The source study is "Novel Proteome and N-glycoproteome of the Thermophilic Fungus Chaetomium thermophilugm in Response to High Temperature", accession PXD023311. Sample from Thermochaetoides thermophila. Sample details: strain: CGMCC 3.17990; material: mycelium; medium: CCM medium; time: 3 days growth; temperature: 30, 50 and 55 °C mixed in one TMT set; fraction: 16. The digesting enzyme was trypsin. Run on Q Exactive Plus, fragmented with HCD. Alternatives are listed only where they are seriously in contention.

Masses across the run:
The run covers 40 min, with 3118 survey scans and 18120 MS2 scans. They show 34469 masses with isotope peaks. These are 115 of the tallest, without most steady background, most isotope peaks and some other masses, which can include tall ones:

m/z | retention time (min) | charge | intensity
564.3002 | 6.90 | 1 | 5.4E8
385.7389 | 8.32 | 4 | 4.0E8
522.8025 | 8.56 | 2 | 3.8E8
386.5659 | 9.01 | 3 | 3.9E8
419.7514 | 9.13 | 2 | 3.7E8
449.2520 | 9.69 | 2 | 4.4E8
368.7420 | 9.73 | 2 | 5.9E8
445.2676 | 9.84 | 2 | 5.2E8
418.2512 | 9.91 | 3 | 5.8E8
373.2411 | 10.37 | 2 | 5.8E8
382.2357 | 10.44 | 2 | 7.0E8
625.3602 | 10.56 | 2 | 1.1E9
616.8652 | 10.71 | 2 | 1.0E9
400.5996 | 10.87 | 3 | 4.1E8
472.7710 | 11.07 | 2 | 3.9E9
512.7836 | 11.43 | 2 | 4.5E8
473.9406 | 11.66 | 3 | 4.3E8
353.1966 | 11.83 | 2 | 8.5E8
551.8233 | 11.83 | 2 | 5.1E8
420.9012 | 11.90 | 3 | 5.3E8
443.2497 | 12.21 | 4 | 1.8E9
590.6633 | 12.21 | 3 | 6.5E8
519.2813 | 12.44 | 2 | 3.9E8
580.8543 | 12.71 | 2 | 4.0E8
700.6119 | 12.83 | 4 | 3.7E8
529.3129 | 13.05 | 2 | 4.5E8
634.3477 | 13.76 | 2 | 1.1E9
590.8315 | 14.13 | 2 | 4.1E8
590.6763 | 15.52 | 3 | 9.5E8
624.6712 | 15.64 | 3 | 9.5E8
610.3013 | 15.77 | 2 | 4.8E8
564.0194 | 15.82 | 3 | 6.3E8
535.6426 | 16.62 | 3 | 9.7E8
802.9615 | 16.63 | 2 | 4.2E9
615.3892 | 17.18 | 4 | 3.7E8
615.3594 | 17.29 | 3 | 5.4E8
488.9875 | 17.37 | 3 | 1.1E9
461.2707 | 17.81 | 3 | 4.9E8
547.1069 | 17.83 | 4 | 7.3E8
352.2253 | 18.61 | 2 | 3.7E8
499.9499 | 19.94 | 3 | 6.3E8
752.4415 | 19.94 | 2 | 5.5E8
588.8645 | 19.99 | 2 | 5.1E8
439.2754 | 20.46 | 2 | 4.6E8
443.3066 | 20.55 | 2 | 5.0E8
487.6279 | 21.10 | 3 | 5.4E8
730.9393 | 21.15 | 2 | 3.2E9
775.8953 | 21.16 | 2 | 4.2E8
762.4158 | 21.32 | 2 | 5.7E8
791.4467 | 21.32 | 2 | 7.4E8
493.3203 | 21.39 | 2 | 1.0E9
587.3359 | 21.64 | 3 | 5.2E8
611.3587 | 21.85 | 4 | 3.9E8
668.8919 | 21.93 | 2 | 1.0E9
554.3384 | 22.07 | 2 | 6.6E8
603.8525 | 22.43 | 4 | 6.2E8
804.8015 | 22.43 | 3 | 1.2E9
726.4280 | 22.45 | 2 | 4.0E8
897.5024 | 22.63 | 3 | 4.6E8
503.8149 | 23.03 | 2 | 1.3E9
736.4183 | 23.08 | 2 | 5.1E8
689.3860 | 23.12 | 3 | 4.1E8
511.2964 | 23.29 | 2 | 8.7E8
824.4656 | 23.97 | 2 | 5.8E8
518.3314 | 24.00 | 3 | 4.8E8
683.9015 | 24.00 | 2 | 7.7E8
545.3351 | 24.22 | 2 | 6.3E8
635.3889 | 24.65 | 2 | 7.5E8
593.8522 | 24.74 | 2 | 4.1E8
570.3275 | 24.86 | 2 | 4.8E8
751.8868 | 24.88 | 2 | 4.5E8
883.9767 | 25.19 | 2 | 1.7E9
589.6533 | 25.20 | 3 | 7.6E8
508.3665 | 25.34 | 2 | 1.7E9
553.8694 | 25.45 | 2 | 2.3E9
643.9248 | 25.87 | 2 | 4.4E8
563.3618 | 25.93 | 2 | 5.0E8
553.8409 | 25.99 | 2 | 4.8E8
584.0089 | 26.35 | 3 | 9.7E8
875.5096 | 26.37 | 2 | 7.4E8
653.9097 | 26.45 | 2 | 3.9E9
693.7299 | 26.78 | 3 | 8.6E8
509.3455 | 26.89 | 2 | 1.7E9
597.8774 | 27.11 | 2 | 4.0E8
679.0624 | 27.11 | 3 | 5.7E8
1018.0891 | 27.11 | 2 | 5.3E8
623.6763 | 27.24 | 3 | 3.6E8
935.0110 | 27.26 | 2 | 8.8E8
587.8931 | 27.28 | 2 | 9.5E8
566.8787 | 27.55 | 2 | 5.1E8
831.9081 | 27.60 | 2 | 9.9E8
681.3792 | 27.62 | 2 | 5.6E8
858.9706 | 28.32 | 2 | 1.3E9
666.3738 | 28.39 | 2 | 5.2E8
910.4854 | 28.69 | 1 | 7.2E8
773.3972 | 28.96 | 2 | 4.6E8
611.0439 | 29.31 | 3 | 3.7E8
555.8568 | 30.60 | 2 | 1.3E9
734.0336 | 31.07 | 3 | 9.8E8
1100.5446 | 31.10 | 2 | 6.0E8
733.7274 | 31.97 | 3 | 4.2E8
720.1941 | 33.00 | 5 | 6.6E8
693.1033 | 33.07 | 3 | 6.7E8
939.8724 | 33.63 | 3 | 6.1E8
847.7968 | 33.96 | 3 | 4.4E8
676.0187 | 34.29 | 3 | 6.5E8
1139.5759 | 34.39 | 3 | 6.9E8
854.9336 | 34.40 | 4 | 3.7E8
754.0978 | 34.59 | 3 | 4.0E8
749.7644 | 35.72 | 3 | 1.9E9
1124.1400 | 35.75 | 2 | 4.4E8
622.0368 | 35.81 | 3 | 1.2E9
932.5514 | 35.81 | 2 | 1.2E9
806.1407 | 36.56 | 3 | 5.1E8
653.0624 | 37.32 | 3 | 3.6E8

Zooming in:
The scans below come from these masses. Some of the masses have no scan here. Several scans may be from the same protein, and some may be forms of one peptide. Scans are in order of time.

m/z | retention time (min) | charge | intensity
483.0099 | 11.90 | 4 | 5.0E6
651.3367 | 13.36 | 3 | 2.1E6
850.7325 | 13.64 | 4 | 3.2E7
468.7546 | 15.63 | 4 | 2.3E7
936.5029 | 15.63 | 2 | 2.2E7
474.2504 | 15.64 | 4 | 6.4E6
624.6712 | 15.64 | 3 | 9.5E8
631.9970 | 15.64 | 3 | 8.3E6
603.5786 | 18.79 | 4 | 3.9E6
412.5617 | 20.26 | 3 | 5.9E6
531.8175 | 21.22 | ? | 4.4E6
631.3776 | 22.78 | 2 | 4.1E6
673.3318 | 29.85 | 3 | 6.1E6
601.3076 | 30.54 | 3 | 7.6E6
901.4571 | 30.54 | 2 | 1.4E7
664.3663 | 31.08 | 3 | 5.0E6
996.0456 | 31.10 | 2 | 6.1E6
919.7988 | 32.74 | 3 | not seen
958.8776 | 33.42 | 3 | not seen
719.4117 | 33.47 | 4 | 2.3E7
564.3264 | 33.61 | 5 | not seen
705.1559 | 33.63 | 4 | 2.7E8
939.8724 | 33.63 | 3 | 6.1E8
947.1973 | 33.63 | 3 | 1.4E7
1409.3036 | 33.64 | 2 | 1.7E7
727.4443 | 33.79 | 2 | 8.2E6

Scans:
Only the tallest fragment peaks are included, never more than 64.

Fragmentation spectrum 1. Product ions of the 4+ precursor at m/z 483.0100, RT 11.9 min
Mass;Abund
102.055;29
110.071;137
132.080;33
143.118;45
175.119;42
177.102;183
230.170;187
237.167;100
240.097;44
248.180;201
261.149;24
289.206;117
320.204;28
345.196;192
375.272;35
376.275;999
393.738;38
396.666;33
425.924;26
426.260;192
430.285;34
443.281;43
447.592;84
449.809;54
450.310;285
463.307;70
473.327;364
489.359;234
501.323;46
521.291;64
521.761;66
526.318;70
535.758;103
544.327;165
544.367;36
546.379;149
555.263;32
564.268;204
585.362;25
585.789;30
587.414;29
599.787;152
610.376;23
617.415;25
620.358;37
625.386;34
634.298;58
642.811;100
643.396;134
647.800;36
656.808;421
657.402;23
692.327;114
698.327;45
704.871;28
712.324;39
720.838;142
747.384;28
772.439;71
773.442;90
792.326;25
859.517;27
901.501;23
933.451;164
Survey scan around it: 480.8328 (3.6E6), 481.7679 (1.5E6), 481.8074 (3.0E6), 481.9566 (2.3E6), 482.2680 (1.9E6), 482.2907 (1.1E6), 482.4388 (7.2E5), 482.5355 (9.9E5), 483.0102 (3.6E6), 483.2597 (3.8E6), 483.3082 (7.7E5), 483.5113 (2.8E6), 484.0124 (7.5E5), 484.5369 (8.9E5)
Proposed peptide: unknown

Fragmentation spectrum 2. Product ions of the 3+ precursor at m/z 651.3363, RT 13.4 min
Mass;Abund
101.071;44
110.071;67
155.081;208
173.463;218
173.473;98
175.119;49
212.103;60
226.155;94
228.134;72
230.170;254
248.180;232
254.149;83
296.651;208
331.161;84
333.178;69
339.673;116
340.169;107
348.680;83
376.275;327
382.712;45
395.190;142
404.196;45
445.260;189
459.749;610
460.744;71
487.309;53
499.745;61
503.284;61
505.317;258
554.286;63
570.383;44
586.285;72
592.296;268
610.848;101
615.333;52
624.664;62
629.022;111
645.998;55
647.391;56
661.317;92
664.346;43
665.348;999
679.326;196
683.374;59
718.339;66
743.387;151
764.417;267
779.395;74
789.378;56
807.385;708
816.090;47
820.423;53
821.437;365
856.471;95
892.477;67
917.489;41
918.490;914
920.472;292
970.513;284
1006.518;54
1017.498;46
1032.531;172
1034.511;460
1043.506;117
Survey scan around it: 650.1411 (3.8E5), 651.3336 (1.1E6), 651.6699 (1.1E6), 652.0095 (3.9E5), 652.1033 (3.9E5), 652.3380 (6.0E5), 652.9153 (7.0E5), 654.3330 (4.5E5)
Proposed peptide: [+229.1629]-SQM[+15.9949]SQINPGVC[+57.0215]EK[+229.1629] - very high, 99%
Source protein: 6-phosphofructo-2-kinase/fructose-2, 6-bisphosphatase-like protein (CTHT_0028610, G0S7S1, Chaetomium thermophilum)
Assigned peaks: y3 (665.348), y6 (918.490), b5 (807.385), y6++ (459.749), b7 (1034.511), y5 (821.437), y1 (376.275), b6 (920.472), b7-CH4SO (970.513), b3 (592.296), y4 (764.417), y2 (505.317), intact tag (230.170), int(PG) (155.081), b4 (679.326), b2 (445.260), y7 (1032.531), b5-CH4SO (743.387), b6-CH4SO (856.471), b4-H2O (661.317), int(PGV) (254.149), a5 (779.395), int(IN) (228.134), y3++ (333.178), a6 (892.477), int(NP) (212.103), b5-H2O (789.378), a7 (1006.518), y2-H2O (487.309), b4-CH4SO (615.333), y4++ (382.712), imm Q (101.071)

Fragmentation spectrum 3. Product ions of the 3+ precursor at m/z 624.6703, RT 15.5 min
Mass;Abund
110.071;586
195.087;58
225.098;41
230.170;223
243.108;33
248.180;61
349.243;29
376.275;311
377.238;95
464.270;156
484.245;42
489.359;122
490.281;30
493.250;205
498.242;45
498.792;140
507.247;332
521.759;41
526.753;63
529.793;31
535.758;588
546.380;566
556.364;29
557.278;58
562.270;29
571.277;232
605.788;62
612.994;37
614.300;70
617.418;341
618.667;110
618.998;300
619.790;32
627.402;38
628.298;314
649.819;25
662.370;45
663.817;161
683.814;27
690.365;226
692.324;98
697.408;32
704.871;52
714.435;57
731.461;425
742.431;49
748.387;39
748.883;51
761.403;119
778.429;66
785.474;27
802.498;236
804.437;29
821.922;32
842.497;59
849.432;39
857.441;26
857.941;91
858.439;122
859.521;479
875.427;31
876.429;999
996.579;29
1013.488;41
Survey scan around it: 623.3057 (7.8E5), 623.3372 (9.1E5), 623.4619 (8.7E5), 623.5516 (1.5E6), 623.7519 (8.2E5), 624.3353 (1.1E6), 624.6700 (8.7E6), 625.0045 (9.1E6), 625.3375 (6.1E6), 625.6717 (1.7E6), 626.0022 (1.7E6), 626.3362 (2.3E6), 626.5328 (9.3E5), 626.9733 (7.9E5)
Proposed peptide: [+229.1629]-FSPEADHGANAGLK[+229.1629] - very high, 99%
Source protein: Peroxidase (CTHT_0054130, G0SBM7, Chaetomium thermophilum)
Assigned peaks: b6 (876.429), b8++ (535.758), imm H (110.071), y3 (546.380), y7 (859.521), y5 (731.461), y4 (617.418), b7++ (507.247), b10++ (628.298), y1 (376.275), precursor-NH3+++ (618.998), y6 (802.498), b9++ (571.277), b4 (690.365), intact tag (230.170), b11++ (663.817), b2 (464.270), y8++ (498.792), y2 (489.359), b5 (761.403), precursor-H2O+++ (618.667), b12++ (692.324), b1 (377.238), b8-H2O++ (526.753), y7-NH3 (842.497), int(HG) (195.087), y5-NH3 (714.435), y12++ (704.871), y13++ iso1 (748.883), b7-H2O++ (498.242), a4 (662.370), b7 (1013.488), y13++ (748.387), int(GAN) (243.108), b10-NH3++ (619.790), y8-NH3++ (490.281), a1 (349.243), b9-H2O++ (562.270), y8 (996.579), b12-NH3++ (683.814), y6-NH3 (785.474)

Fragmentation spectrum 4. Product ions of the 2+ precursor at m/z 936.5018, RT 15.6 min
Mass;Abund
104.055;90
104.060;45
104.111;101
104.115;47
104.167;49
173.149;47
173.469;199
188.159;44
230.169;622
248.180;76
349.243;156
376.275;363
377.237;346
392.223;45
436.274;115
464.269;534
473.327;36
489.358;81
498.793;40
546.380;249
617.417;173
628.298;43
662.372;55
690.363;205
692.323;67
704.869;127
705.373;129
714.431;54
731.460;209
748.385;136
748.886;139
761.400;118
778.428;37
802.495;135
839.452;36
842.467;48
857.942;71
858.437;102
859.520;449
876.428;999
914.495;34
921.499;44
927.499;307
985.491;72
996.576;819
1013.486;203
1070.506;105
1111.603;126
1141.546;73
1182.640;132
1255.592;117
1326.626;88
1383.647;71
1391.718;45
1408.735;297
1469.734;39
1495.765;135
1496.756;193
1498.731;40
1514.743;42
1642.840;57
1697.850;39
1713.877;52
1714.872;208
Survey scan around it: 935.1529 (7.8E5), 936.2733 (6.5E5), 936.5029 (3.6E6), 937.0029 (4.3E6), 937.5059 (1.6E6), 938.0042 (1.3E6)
The same neutral mass as scan 3, at another charge and at about the same time. The peaks in common include scan 3's y4, y5, y6, y7, y8, y8++, y12++ and y13++.
Proposed peptide: [+229.1629]-FSPEADHGANAGLK[+229.1629] - very high, 99%
Source protein: Peroxidase (CTHT_0054130, G0SBM7, Chaetomium thermophilum)
Assigned peaks: b6 (876.428), y8 (996.576), intact tag (230.169), b2 (464.269), y7 (859.520), y1 (376.275), b1 (377.237), precursor-H2O++ (927.499), y12 (1408.735), y3 (546.380), y5 (731.460), b4 (690.363), b7 (1013.486), y13 iso1 (1496.756), y4 (617.417), a1 (349.243), y13++ iso1 (748.886), y13++ (748.385), y13 (1495.765), y6 (802.495), y10 (1182.640), y12++ iso1 (705.373), y12++ (704.869), y9 (1111.603), b5 (761.400), b10 (1255.592), a2 (436.274), b8 (1070.506), b11 (1326.626), y2 (489.358), b9 (1141.546), a7 (985.491), b12 (1383.647), b12++ (692.323), a4 (662.372), y5-NH3 (714.431), y12-NH3 (1391.718), b10++ (628.298), y8++ (498.793)

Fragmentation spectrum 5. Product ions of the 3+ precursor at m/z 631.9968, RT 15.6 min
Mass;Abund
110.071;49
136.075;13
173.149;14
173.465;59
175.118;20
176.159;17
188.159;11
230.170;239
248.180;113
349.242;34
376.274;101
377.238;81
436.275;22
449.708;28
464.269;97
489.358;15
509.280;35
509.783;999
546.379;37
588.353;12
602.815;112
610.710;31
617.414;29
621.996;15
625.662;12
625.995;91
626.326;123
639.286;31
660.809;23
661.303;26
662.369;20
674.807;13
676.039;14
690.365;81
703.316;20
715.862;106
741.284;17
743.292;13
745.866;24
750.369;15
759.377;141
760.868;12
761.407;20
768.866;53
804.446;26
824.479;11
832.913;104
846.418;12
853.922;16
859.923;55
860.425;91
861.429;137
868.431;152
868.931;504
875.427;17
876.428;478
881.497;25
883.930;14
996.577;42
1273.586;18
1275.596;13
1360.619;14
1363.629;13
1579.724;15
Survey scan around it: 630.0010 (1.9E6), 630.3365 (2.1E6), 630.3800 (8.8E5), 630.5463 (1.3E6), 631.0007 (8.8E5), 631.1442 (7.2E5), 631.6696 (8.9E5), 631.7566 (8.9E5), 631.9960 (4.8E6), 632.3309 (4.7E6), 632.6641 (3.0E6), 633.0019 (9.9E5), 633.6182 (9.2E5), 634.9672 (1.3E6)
Proposed peptide: unidentified

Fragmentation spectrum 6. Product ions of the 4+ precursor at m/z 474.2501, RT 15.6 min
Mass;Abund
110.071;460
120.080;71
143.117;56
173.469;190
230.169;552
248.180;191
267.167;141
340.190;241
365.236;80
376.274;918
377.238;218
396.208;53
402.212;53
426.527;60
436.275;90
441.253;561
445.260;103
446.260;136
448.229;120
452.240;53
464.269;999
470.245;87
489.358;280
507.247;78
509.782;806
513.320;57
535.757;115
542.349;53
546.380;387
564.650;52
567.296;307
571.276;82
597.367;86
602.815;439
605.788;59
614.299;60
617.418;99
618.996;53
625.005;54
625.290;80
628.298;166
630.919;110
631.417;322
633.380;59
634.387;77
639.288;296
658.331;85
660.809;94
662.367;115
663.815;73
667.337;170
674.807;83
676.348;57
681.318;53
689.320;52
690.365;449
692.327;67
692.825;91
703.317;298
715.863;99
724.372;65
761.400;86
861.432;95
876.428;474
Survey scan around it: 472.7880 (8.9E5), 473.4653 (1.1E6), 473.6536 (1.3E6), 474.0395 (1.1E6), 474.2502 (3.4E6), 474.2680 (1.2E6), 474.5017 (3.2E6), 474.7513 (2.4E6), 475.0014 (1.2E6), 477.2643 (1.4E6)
Proposed peptide: unknown

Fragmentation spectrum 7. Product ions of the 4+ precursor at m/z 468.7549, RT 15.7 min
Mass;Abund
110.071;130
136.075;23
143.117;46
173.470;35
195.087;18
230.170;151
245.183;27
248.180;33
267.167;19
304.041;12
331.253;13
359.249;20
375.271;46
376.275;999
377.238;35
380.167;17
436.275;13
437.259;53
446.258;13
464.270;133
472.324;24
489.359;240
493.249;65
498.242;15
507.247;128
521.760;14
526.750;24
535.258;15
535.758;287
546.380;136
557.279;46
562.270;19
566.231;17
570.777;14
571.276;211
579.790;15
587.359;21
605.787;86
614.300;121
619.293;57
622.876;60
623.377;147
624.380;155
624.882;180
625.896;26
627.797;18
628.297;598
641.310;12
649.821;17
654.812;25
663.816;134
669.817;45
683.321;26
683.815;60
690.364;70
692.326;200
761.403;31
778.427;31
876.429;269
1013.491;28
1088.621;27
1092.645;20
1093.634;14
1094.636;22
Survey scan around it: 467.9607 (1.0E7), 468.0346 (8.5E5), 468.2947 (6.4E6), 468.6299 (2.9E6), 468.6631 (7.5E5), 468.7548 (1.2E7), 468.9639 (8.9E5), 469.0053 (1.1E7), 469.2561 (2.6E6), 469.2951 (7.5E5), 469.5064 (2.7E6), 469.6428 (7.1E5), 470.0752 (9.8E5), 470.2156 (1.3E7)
Same neutral mass as scan 3, in a different charge state and at about the same time. The peaks in common include that scan's b8++, b9++, b10++, b11++, b12++, y1, y2 and y3.
Proposed peptide: [+229.1629]-FSPEADHGANAGLK[+229.1629] - very high, 99%
Source protein: Peroxidase (CTHT_0054130, G0SBM7, Chaetomium thermophilum)
Assigned peaks: y1 (376.275), b10++ (628.297), b8++ (535.758), b6 (876.429), y2 (489.359), b9++ (571.276), b12++ (692.326), intact tag (230.170), y3 (546.380), b11++ (663.816), b2 (464.270), imm H (110.071), b7++ (507.247), b4 (690.364), b12-NH3++ (683.815), b10-H2O++ (619.293), b1 (377.238), b5 (761.403), b7 (1013.491), y2++ (245.183), b12-H2O++ (683.321), b11-H2O++ (654.812), b8-H2O++ (526.750), y1-NH3 (359.249), b9-H2O++ (562.270), int(HG) (195.087), int(HGAN) (380.167), b7-H2O++ (498.242), b2-H2O (446.258), a2 (436.275)

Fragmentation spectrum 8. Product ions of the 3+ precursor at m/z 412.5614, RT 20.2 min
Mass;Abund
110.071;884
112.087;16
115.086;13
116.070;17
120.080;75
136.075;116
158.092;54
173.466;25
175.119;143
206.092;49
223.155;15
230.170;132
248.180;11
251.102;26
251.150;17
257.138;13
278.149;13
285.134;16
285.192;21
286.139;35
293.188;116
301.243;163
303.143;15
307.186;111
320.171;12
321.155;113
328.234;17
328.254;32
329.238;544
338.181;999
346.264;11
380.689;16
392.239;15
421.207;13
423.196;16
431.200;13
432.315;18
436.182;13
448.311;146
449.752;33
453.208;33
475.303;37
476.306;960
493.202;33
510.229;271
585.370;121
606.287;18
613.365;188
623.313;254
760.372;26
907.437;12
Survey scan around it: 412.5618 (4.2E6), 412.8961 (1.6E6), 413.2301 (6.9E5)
Proposed peptide: [+229.1629]-VFHLGDYR - very high, 99%
Source protein: 6-phosphofructo-2-kinase/fructose-2, 6-bisphosphatase-like protein (CTHT_0028610, G0S7S1, Chaetomium thermophilum)
Assigned peaks: y2 (338.181), b2 (476.306), imm H (110.071), b1 (329.238), y4 (510.229), y5 (623.313), b3 (613.365), a1 (301.243), a2 (448.311), y1 (175.119), intact tag (230.170), a3 (585.370), imm Y (136.075), y2-NH3 (321.155), b3++ (307.186), imm F (120.080), y1-NH3 (158.092), int(LGD) (286.139), y4-NH3 (493.202), b6++ (449.752), y3 (453.208), y6 (760.372), y5-NH3 (606.287), int(HL) (251.150), int(FH) (285.134), int(HLGD) (423.196), y6++ (380.689), imm R-NH3 (112.087), int(HL-CO) (223.155), b5++ (392.239), y3-NH3 (436.182), int(FH-CO) (257.138), y7 (907.437), y2-H2O (320.171)

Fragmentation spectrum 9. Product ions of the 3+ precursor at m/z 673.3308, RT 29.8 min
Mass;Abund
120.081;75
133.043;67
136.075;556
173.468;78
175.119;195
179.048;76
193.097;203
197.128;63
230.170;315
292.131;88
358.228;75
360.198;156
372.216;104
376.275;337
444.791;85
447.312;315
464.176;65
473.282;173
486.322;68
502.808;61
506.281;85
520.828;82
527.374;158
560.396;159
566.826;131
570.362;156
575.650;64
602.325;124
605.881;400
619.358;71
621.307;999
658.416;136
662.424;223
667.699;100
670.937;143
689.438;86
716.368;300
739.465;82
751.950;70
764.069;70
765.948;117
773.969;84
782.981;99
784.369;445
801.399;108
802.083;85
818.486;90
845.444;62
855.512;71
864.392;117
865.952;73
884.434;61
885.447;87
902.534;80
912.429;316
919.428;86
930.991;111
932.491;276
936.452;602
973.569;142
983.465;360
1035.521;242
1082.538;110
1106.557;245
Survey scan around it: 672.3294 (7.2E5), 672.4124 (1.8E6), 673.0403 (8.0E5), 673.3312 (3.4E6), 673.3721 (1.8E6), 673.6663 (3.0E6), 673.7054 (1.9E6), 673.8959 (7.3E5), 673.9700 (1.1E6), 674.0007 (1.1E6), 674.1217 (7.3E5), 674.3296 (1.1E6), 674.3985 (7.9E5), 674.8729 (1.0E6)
Proposed peptide: no reliable match

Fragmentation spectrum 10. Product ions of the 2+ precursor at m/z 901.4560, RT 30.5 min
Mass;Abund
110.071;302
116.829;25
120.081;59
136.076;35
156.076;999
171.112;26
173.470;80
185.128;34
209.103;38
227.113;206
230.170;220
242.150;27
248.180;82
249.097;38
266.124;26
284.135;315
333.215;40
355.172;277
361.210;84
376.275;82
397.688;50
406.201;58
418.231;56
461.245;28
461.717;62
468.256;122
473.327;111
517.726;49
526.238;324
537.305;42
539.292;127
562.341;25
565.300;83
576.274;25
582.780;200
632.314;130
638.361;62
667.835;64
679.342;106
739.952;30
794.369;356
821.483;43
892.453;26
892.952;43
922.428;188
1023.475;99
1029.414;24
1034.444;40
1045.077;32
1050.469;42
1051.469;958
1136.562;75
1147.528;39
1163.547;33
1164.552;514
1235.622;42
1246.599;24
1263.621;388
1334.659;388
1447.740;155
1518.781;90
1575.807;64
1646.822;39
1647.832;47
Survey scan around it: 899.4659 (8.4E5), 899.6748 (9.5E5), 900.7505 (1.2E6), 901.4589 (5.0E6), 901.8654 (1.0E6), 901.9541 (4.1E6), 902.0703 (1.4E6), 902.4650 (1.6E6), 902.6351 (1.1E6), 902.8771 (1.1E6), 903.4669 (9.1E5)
Proposed peptide: [+229.1629]-MGFNDQEIVALAGAH - very high, 99%
Source protein: Peroxidase (CTHT_0054130, G0SBM7, Chaetomium thermophilum)
Assigned peaks: y1 (156.076), b7 (1051.469), b8 (1164.552), b9 (1263.621), b10 (1334.659), b5 (794.369), y3 (284.135), imm H (110.071), y4 (355.172), intact tag (230.170), y2 (227.113), b6 (922.428), b11 (1447.740), y6 (539.292), y5 (468.256), b4 (679.342), a7 (1023.475), b12 (1518.781), b1 (361.210), b3 (565.300), a8 (1136.562), b13 (1575.807), y7 (638.361), imm F (120.081), b2 (418.231), precursor-H2O++ iso1 (892.952), a3 (537.305), a9 (1235.622), a1 (333.215), b7-NH3 (1034.444), b8-NH3 (1147.528), y2-H2O (209.103), int(AL) (185.128), int(LAG) (242.150), y3-H2O (266.124), precursor-H2O++ (892.453), int(VA) (171.112), b9-NH3 (1246.599)

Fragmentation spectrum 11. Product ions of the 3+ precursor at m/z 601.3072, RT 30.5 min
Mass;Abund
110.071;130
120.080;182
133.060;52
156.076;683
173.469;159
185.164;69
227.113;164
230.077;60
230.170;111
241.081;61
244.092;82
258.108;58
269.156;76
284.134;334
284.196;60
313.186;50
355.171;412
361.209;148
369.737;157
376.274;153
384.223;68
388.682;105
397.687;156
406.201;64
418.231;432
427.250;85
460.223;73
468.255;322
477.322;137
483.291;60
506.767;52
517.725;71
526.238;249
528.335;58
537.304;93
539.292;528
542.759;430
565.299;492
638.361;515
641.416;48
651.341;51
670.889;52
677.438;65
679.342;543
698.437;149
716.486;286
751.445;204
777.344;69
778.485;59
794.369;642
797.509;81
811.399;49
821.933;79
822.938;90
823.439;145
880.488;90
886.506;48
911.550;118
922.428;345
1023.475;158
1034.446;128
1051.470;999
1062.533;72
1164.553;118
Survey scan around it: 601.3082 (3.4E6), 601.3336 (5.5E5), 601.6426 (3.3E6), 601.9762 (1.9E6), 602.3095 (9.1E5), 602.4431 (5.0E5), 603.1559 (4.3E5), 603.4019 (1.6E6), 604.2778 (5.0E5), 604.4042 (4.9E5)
Same neutral mass as scan 10, in a different charge state and at about the same time. Shared peaks include that scan's b8, y1, y2, y3, y4, y5, y6 and y7.
Proposed peptide: [+229.1629]-MGFNDQEIVALAGAH - very high, 99%
Source protein: Peroxidase (CTHT_0054130, G0SBM7, Chaetomium thermophilum)
Assigned peaks: b7 (1051.470), y1 (156.076), b5 (794.369), b4 (679.342), y6 (539.292), y7 (638.361), b3 (565.299), b2 (418.231), y4 (355.171), b6 (922.428), y3 (284.134), y5 (468.255), y8 (751.445), imm F (120.080), y2 (227.113), a7 (1023.475), b1 (361.209), imm H (110.071), b7-NH3 (1034.446), b8 (1164.553), intact tag (230.170), a3 (537.304), y9 (880.488), int(DQ) (244.092), b5-NH3 (777.344), int(ND) (230.077), int(IVA) (284.196), int(QE) (258.108), int(ALAG) (313.186)

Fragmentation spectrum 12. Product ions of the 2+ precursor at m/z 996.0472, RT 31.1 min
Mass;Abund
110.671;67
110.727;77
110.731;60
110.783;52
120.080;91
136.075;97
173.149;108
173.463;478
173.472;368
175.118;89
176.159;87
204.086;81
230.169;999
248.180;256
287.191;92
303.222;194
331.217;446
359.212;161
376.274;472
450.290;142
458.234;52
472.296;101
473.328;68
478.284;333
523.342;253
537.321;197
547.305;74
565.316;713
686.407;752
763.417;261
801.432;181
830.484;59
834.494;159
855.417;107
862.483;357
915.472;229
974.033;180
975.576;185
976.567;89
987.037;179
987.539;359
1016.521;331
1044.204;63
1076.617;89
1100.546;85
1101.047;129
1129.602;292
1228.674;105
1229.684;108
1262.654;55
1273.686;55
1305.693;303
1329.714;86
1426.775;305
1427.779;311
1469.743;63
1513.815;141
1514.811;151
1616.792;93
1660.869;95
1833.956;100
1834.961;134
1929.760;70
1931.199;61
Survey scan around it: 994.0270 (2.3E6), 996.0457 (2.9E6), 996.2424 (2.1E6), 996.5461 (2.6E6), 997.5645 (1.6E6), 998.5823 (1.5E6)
Proposed peptide: [+229.1629]-TFSPTVLTNDYFK[+229.1629] - very high, 99%
Source protein: Peroxidase (CTHT_0054130, G0SBM7, Chaetomium thermophilum)
Assigned peaks: intact tag (230.169), y3 (686.407), b3 (565.316), y1 (376.274), b1 (331.217), precursor-NH3++ (987.539), b6 (862.483), b2 (478.284), y6 (1016.521), y10 iso1 (1427.779), y10 (1426.775), b10 (1305.693), y7 (1129.602), b5 (763.417), y2 (523.342), y5 (915.472), a3 (537.321), a1 (303.222), b7 (975.576), y4 (801.432), precursor-H2O++ (987.037), a6 (834.494), y11 iso1 (1514.811), a2 (450.290), y11 (1513.815), y8 iso1 (1229.684), y8 (1228.674), imm Y (136.075), y12 (1660.869), imm F (120.080), b8 (1076.617), y9 (1329.714), b3-H2O (547.305)

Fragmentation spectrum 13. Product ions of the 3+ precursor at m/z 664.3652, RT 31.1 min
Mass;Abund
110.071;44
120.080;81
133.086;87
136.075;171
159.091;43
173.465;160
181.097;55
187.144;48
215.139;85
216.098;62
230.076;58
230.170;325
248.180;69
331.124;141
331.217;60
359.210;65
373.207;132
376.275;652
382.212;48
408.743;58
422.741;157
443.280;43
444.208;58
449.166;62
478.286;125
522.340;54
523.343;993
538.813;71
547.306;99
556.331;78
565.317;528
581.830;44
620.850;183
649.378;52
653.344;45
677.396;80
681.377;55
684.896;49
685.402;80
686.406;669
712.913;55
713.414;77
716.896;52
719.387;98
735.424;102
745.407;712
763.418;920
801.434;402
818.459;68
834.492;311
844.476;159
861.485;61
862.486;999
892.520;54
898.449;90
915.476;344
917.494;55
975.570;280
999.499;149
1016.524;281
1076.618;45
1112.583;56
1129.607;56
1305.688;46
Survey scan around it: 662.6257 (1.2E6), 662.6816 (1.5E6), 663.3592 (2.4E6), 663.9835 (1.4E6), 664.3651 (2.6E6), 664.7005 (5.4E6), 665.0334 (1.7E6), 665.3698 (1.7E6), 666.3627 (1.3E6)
The same neutral mass as scan 12, in a different charge state and at about the same time. Recurring here: that scan's b10, y1, y2, y3, y4, y5, y6 and y7.
Proposed peptide: [+229.1629]-TFSPTVLTNDYFK[+229.1629] - very high, 99%
Source protein: Peroxidase (CTHT_0054130, G0SBM7, Chaetomium thermophilum)
Assigned peaks: b6 (862.486), y2 (523.343), b5 (763.418), b5-H2O (745.407), y3 (686.406), y1 (376.275), b3 (565.317), y4 (801.434), y5 (915.476), intact tag (230.170), a6 (834.492), y6 (1016.524), b7 (975.570), imm Y (136.075), b6-H2O (844.476), y6-NH3 (999.499), int(TND) (331.124), b2 (478.286), a5 (735.424), b3-H2O (547.306), y5-NH3 (898.449), int(LT) (215.139), imm F (120.080), int(TN) (216.098), b1 (331.217), int(ND) (230.076), int(LTND) (444.208), y7-NH3 (1112.583), y7 (1129.607), int(LT-CO) (187.144), b10 (1305.688), b8 (1076.618)

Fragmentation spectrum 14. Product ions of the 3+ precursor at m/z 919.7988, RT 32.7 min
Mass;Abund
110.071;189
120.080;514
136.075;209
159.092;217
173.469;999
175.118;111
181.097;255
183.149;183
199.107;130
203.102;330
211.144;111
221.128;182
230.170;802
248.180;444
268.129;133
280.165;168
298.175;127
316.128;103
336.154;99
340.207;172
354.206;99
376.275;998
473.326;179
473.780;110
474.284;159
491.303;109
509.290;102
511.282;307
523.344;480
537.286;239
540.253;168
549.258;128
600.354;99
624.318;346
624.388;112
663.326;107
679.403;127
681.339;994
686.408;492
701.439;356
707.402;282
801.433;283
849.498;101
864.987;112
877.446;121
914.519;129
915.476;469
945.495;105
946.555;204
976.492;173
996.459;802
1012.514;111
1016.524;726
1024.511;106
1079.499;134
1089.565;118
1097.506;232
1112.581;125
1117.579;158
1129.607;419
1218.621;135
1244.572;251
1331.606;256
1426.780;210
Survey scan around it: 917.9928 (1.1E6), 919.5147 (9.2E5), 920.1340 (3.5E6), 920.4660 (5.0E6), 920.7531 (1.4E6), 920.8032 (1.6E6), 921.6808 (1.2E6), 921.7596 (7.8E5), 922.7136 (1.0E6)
Compared with scan 12, this peptide measures about 766.29 Da heavier. Shared peaks include that scan's y1, y2, y3, y4, y5, y6, y7 and y10. Moved by the same mass: that scan's b1 to 1097.506 (b8 here), b2 to 1244.572 (b9 here), b3 to 1331.606 (b10 here).
Proposed peptide: [+229.1629]-SGYSGPW[+31.9898]TFSPTVLTNDYFK[+229.1629] - high, 90%
Source protein: Peroxidase (CTHT_0054130, G0SBM7, Chaetomium thermophilum)
Assigned peaks: y1 (376.275), b5 (681.339), intact tag (230.170), b7 (996.459), y6 (1016.524), imm F (120.080), y3 (686.408), y2 (523.344), y5 (915.476), y7 (1129.607), b4 (624.318), y4 (801.433), b10 (1331.606), int(PT-H2O) (181.097), b9 (1244.572), b3 (537.286), b8 (1097.506), imm W (159.092), y10 (1426.780), imm Y (136.075), int(PTV-H2O) (280.165), b8-H2O (1079.499), int(PT) (199.107), int(PTV) (298.175), y7-NH3 (1112.581), b5-H2O (663.326), int(PW[+31.9898]) (316.128), a3 (509.290), int(TFS) (336.154)

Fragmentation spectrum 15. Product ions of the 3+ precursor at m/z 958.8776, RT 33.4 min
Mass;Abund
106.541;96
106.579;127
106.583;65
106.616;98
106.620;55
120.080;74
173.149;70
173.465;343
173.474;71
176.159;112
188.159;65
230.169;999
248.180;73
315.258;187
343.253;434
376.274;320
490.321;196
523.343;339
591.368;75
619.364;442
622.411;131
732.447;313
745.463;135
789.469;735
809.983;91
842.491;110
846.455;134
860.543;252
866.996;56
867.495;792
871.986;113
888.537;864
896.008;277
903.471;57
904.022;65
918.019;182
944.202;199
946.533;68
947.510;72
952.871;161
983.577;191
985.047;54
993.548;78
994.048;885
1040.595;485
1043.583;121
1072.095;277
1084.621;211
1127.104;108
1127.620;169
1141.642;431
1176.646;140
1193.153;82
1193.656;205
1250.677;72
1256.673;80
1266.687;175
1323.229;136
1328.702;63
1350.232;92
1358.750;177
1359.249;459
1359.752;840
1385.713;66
Proposed peptide: [+229.1629]-LFELGVPFK[+229.1629]ED[+57.0215]TPTYVFK[+229.1629] - very low, 30%
Source protein: Peroxidase (CTHT_0054130, G0SBM7, Chaetomium thermophilum), if the peptide is right
Assigned peaks: intact tag (230.169), y12++ (994.048), b6 (888.537), b5 (789.469), b3 (619.364), b1 (343.253), y2 (523.343), y1 (376.274), b4 (732.447), b11++ (896.008), y14++ (1072.095), a6 (860.543), y7 (1084.621), y16++ iso1 (1193.656), b2 (490.321), y6 (983.577), a1 (315.258), y17++ (1266.687), precursor-H2O+++ (952.871), b16++ (1176.646), b9++ (745.463), y3 (622.411), y13++ (1043.583), y10++ (871.986), b15++ (1127.104), b10++ (809.983), y16++ (1193.153), y8 (1256.673), a3 (591.368), imm F (120.080), b12++ (946.533), y9 (1385.713), int(PFK[+229.1629]ED[+57.0215]) (903.471), y12-H2O++ (985.047)

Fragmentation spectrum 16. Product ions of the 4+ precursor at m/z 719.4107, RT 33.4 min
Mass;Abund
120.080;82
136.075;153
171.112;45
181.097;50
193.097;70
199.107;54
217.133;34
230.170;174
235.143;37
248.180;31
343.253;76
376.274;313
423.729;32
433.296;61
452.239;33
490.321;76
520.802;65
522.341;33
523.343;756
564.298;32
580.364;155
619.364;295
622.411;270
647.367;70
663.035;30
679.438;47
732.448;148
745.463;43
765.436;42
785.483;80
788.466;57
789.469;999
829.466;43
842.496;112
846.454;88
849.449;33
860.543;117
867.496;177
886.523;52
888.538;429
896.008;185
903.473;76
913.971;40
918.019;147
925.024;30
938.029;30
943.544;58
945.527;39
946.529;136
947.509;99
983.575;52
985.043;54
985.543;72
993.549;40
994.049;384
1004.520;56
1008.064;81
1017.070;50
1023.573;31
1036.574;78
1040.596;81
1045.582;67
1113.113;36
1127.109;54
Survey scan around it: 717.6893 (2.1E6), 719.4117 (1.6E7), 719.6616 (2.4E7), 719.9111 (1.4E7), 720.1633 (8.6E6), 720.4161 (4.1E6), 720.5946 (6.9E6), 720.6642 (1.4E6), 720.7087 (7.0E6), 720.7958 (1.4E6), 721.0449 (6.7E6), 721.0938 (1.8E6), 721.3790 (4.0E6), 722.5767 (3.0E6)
Proposed peptide: no peptide assigned

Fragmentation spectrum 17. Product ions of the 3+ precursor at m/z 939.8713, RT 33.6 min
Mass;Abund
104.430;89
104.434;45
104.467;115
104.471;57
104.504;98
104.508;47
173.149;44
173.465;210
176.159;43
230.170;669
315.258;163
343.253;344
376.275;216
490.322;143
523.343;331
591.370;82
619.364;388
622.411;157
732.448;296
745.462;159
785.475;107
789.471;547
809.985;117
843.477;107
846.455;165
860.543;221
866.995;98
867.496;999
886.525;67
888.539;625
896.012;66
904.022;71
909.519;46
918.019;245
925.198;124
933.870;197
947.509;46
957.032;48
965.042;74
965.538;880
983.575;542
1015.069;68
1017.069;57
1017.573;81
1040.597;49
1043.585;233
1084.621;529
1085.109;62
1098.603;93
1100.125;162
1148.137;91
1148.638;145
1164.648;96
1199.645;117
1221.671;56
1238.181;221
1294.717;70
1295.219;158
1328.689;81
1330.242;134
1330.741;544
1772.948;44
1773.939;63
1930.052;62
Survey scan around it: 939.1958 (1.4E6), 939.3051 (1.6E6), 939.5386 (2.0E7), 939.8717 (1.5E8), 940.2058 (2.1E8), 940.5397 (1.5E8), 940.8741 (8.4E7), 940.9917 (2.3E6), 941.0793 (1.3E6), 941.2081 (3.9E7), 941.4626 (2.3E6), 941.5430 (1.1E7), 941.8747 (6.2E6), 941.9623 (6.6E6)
Proposed peptide: [+229.1629]-LFELGVPFK[+229.1629]EDTPTYVFK[+229.1629] - very high, 99%
Source protein: Peroxidase (CTHT_0054130, G0SBM7, Chaetomium thermophilum)
Assigned peaks: b11++ (867.496), y12++ (965.538), intact tag (230.170), b6 (888.539), b5 (789.471), y6 (983.575), y7 (1084.621), b3 (619.364), b1 (343.253), y2 (523.343), b4 (732.448), b12++ (918.019), y14++ (1043.585), a6 (860.543), y17++ (1238.181), y1 (376.275), precursor-H2O+++ (933.870), int(PFK[+229.1629]ED) (846.455), a1 (315.258), y15++ (1100.125), b9++ (745.462), y3 (622.411), b16++ iso1 (1148.638), b2 (490.322), b10++ (809.985), y8 (1199.645), y4 (785.475), y10++ (843.477), y16++ (1164.648), b15++ (1098.603), b16++ (1148.137), a3 (591.370), y9 (1328.689), b14++ iso1 (1017.573), y13++ (1015.069), y5 (886.525), y12 (1930.052), b14++ (1017.069), b17++ (1221.671), y12-NH3++ (957.032)

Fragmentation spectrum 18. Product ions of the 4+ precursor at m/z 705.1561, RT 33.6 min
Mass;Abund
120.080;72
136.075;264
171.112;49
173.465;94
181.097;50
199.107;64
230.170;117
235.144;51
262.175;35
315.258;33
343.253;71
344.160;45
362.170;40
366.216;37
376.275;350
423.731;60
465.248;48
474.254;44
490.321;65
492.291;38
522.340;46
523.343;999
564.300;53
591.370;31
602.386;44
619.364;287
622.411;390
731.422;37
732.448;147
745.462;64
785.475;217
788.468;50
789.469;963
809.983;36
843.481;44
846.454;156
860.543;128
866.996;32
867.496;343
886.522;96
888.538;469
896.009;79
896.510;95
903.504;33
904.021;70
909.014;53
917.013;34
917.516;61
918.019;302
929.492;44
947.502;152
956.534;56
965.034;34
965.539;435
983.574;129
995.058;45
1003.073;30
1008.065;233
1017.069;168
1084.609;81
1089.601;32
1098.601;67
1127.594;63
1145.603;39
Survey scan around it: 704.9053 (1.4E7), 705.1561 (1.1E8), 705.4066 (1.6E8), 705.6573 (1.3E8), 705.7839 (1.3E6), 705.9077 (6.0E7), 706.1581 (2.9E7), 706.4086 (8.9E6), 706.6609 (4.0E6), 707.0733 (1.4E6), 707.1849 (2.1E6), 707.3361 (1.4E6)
Same neutral mass as scan 17, in a different charge state and at about the same time. Recurring here: that scan's y1, y2, y3, y4, y5, y6, y10++ and y12++.
Proposed peptide: [+229.1629]-LFELGVPFK[+229.1629]EDTPTYVFK[+229.1629] - very high, 99%
Source protein: Peroxidase (CTHT_0054130, G0SBM7, Chaetomium thermophilum)
Assigned peaks: y2 (523.343), b5 (789.469), b6 (888.538), y12++ (965.539), y3 (622.411), y1 (376.275), b11++ (867.496), b12++ (918.019), b3 (619.364), imm Y (136.075), b14-H2O++ (1008.065), y4 (785.475), b14++ (1017.069), int(PFK[+229.1629]ED) (846.454), int(PFK[+229.1629]EDT) (947.502), b4 (732.448), y6 (983.574), a6 (860.543), intact tag (230.170), y5 (886.522), imm F (120.080), b1 (343.253), b15++ (1098.601), b2 (490.321), int(TP) (199.107), b9++ (745.462), y11++ iso1 (917.516), y12-H2O++ (956.534), b12-H2O++ (909.014), int(TP-H2O) (181.097), int(LG) (171.112), int(PTY-H2O) (344.160), int(PFK[+229.1629]) (602.386), y10++ (843.481), int(PTY) (362.170), y6++ (492.291), int(PFK[+229.1629]E) (731.422), b10++ (809.983), y2++ (262.175), y11++ (917.013), a1 (315.258), b15-H2O++ (1089.601), a3 (591.370)

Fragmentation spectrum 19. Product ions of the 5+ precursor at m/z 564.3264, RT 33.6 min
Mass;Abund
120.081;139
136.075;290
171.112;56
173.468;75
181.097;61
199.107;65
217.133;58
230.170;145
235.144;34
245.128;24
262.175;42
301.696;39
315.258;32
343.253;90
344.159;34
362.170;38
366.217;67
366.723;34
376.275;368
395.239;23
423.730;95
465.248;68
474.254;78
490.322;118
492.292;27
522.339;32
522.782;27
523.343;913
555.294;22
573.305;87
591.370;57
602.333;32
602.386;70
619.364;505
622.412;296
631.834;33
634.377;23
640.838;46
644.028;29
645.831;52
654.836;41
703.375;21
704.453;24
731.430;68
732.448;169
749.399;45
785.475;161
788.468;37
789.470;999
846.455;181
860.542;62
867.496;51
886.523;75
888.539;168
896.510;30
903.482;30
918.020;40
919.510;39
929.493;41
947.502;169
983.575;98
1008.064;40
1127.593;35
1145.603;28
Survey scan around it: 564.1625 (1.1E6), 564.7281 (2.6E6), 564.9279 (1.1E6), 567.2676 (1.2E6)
The same neutral mass as scan 18, in a different charge state and at about the same time. The peaks in common include that scan's y1, y2, y2++, y3, y4, y5, y6 and y6++.
Proposed peptide: [+229.1629]-LFELGVPFK[+229.1629]EDTPTYVFK[+229.1629] - very high, 99%
Source protein: Peroxidase (CTHT_0054130, G0SBM7, Chaetomium thermophilum)
Assigned peaks: b5 (789.470), y2 (523.343), b3 (619.364), y1 (376.275), y3 (622.412), imm Y (136.075), int(PFK[+229.1629]ED) (846.455), int(PFK[+229.1629]EDT) (947.502), b4 (732.448), b6 (888.539), y4 (785.475), intact tag (230.170), imm F (120.081), b2 (490.322), y6 (983.575), b1 (343.253), y5 (886.523), int(PFK[+229.1629]) (602.386), int(PFK[+229.1629]E) (731.430), int(TP) (199.107), a6 (860.542), int(TP-H2O) (181.097), int(PF-CO) (217.133), a3 (591.370), int(LG) (171.112), b11++ (867.496), int(FK[+229.1629]ED) (749.399), y2++ (262.175), b12++ (918.020), b14-H2O++ (1008.064), int(PTY) (362.170), int(PTY-H2O) (344.159), a1 (315.258), int(K[+229.1629]ED) (602.333), y12+++ (644.028), y6++ (492.292), a4 (704.453), int(PF) (245.128), int(FK[+229.1629]E) (634.377)

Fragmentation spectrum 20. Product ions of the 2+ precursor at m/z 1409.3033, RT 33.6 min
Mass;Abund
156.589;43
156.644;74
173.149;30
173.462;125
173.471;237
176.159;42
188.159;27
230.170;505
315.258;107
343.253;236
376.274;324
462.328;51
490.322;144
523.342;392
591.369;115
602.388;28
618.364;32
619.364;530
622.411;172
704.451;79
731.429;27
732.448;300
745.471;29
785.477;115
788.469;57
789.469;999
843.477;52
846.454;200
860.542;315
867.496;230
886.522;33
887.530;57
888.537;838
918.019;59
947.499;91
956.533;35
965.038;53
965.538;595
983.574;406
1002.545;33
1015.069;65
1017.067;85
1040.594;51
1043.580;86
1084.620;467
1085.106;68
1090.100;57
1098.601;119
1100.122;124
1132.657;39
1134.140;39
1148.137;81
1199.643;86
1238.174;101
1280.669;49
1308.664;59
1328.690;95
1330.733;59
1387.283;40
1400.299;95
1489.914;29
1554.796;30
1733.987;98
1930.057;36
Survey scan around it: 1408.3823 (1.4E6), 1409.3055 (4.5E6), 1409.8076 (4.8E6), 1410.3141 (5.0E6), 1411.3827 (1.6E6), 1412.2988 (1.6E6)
The same neutral mass as scan 17, at another charge and at about the same time. Shared peaks include scan 17's y9, y10++, y12, y12++, y13++, y14++, y15++ and y17++.
Proposed peptide: [+229.1629]-LFELGVPFK[+229.1629]EDTPTYVFK[+229.1629] - very high, 99%
Source protein: Peroxidase (CTHT_0054130, G0SBM7, Chaetomium thermophilum)
Assigned peaks: b5 (789.469), b6 (888.537), y12++ (965.538), b3 (619.364), intact tag (230.170), y7 (1084.620), y6 (983.574), y2 (523.342), y1 (376.274), a6 (860.542), b4 (732.448), b1 (343.253), b11++ (867.496), int(PFK[+229.1629]ED) (846.454), y3 (622.411), b2 (490.322), y15++ (1100.122), b15++ (1098.601), a3 (591.369), y4 (785.477), a1 (315.258), y17++ (1238.174), b11 (1733.987), precursor-H2O++ (1400.299), y9 (1328.690), int(PFK[+229.1629]EDT) (947.499), y14++ (1043.580), y8 (1199.643), b14++ (1017.067), b16++ (1148.137), a4 (704.451), y13++ (1015.069), b12++ (918.019), y10++ (843.477), a2 (462.328), b8 (1132.657), y12 (1930.057), y12-H2O++ (956.533), y5 (886.522), b9 (1489.914), int(PFK[+229.1629]) (602.388), int(PFK[+229.1629]E) (731.429)

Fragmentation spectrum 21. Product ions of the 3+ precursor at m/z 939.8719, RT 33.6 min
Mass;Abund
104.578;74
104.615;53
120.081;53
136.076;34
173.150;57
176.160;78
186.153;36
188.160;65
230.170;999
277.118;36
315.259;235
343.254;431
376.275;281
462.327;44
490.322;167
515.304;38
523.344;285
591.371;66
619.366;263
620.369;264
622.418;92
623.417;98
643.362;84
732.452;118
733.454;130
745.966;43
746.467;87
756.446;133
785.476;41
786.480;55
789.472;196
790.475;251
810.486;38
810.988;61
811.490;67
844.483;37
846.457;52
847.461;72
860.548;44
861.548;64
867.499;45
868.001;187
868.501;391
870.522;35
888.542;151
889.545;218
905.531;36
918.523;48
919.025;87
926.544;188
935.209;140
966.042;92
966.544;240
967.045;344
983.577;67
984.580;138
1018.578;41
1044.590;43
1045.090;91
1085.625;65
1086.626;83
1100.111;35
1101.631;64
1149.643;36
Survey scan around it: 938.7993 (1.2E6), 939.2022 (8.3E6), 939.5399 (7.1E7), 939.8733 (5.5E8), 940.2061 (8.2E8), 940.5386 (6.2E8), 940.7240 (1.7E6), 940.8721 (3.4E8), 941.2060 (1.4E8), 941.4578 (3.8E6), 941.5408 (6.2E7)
Same neutral mass as scan 18, in a different charge state and at about the same time. The peaks in common include scan 18's b5, b6, b11++, y1, y2, y3, y4 and y6.
Proposed peptide: [+229.1629]-LFELGVPFK[+229.1629]EDTPTYVFK[+229.1629] - very high, 99%
Source protein: Peroxidase (CTHT_0054130, G0SBM7, Chaetomium thermophilum)
Assigned peaks: intact tag (230.170), b1 (343.254), b13++ iso1 (967.045), y2 (523.344), y1 (376.275), b3 (619.366), b13++ (966.544), a1 (315.259), b5 (789.472), b2 (490.322), b6 (888.542), b4 (732.452), y3 (622.418), y6 (983.577), a3 (591.371), imm F (120.081), int(PFK[+229.1629]ED) (846.457), b11++ (867.499), a2 (462.327), a6 (860.548), y4 (785.476), b6-H2O (870.522), imm Y (136.076)

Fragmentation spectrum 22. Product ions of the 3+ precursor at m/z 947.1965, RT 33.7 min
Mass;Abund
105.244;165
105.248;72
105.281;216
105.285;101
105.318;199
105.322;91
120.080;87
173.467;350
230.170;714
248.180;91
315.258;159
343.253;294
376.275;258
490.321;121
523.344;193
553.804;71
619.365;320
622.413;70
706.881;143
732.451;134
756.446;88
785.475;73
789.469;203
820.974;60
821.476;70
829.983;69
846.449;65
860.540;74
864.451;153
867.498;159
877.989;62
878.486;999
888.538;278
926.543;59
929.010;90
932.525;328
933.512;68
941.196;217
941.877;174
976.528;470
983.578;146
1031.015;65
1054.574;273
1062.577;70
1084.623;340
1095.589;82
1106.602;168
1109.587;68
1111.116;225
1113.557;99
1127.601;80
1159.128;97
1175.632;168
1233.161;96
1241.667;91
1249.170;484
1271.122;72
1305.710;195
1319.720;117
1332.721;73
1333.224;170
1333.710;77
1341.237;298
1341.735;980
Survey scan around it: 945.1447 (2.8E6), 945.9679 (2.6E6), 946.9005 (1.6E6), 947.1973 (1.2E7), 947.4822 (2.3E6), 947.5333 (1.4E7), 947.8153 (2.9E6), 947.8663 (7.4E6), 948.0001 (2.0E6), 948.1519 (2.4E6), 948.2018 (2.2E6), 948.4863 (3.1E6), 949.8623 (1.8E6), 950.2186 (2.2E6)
Proposed peptide: no reliable match

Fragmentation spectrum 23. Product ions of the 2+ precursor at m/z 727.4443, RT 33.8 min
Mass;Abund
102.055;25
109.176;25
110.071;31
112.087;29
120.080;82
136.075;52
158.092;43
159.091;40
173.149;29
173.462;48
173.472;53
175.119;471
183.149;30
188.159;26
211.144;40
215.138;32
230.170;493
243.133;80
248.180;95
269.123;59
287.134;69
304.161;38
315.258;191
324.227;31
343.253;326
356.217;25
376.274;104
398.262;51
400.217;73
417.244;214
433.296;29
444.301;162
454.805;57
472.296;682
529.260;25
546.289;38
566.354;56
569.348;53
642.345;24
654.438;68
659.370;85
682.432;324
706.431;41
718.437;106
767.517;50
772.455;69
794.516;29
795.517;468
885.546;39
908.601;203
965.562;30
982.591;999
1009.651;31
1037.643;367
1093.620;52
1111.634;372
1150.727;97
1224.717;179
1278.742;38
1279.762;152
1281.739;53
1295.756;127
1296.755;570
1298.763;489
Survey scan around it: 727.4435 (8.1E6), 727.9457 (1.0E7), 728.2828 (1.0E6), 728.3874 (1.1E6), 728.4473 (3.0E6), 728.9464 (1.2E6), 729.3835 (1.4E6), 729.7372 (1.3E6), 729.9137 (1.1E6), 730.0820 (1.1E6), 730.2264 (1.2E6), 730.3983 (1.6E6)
Proposed peptide: [+229.1629]-LEPIILELER - very high, 99%
Source protein: 6-phosphofructo-2-kinase/fructose-2, 6-bisphosphatase-like protein (CTHT_0028610, G0S7S1, Chaetomium thermophilum)
Assigned peaks: y8 (982.591), b2 (472.296), intact tag (230.170), y1 (175.119), b5 (795.517), y9 (1111.634), b7 (1037.643), b1 (343.253), b4 (682.432), y3 (417.244), b6 (908.601), a1 (315.258), a2 (444.301), b9 (1279.762), precursor-H2O++ (718.437), b8 (1150.727), y5 (659.370), int(LE) (243.133), y3-NH3 (400.217), y2-NH3 (287.134), y6 (772.455), a4 (654.438), int(PIILE) (566.354), b3 (569.348), y9-H2O (1093.620), a5 (767.517), y1-NH3 (158.092), int(PI) (211.144), y7 (885.546), y4 (546.289), y2 (304.161), int(LE-CO) (215.138), a7 (1009.651), int(PII) (324.227), y8-NH3 (965.562), int(PI-CO) (183.149), imm R-NH3 (112.087), y4-NH3 (529.260), int(ILE) (356.217), imm E (102.055), y5-NH3 (642.345)

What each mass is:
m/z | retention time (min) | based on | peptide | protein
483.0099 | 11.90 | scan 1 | unknown | -
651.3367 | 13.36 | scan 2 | [+229.1629]-SQM[+15.9949]SQINPGVC[+57.0215]EK[+229.1629] | 6-phosphofructo-2-kinase/fructose-2, 6-bisphosphatase-like protein (G0S7S1)
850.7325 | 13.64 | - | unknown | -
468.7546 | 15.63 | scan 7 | [+229.1629]-FSPEADHGANAGLK[+229.1629] | Peroxidase (G0SBM7)
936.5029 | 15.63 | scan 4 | [+229.1629]-FSPEADHGANAGLK[+229.1629] | Peroxidase (G0SBM7)
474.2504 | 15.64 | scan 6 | unknown | -
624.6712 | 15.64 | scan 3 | [+229.1629]-FSPEADHGANAGLK[+229.1629] | Peroxidase (G0SBM7)
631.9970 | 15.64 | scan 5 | unknown | -
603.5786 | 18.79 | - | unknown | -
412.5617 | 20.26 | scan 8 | [+229.1629]-VFHLGDYR | 6-phosphofructo-2-kinase/fructose-2, 6-bisphosphatase-like protein (G0S7S1)
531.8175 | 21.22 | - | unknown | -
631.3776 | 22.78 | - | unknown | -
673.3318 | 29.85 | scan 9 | unknown | -
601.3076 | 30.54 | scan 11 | [+229.1629]-MGFNDQEIVALAGAH | Peroxidase (G0SBM7)
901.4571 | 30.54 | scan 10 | [+229.1629]-MGFNDQEIVALAGAH | Peroxidase (G0SBM7)
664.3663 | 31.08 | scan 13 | [+229.1629]-TFSPTVLTNDYFK[+229.1629] | Peroxidase (G0SBM7)
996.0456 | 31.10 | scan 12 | [+229.1629]-TFSPTVLTNDYFK[+229.1629] | Peroxidase (G0SBM7)
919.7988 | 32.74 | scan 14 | [+229.1629]-SGYSGPW[+31.9898]TFSPTVLTNDYFK[+229.1629] | Peroxidase (G0SBM7)
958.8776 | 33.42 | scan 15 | [+229.1629]-LFELGVPFK[+229.1629]ED[+57.0215]TPTYVFK[+229.1629] (only a guess) | Peroxidase (G0SBM7), if the peptide is right
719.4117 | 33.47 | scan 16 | unknown | -
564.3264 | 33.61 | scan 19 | [+229.1629]-LFELGVPFK[+229.1629]EDTPTYVFK[+229.1629] | Peroxidase (G0SBM7)
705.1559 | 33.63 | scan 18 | [+229.1629]-LFELGVPFK[+229.1629]EDTPTYVFK[+229.1629] | Peroxidase (G0SBM7)
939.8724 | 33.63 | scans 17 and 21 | [+229.1629]-LFELGVPFK[+229.1629]EDTPTYVFK[+229.1629] | Peroxidase (G0SBM7)
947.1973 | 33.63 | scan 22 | unknown | -
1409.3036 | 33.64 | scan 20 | [+229.1629]-LFELGVPFK[+229.1629]EDTPTYVFK[+229.1629] | Peroxidase (G0SBM7)
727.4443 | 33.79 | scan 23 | [+229.1629]-LEPIILELER | 6-phosphofructo-2-kinase/fructose-2, 6-bisphosphatase-like protein (G0S7S1)

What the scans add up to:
- Scans 2, 8 and 23: 3 peptides of 6-phosphofructo-2-kinase/fructose-2, 6-bisphosphatase-like protein (CTHT_0028610, G0S7S1, Chaetomium thermophilum). These scans cover residues 76-83, 343-355 and 394-403 of its 534 residues.
- Scans 3, 4, 7, 10, 11, 12, 13, 14, 17, 18, 19, 20 and 21: 5 peptides of Peroxidase (CTHT_0054130, G0SBM7, Chaetomium thermophilum). These scans cover residues 137-150, 225-239, 249-268 and 334-351 of its 355 residues. Scan 15 may belong here too.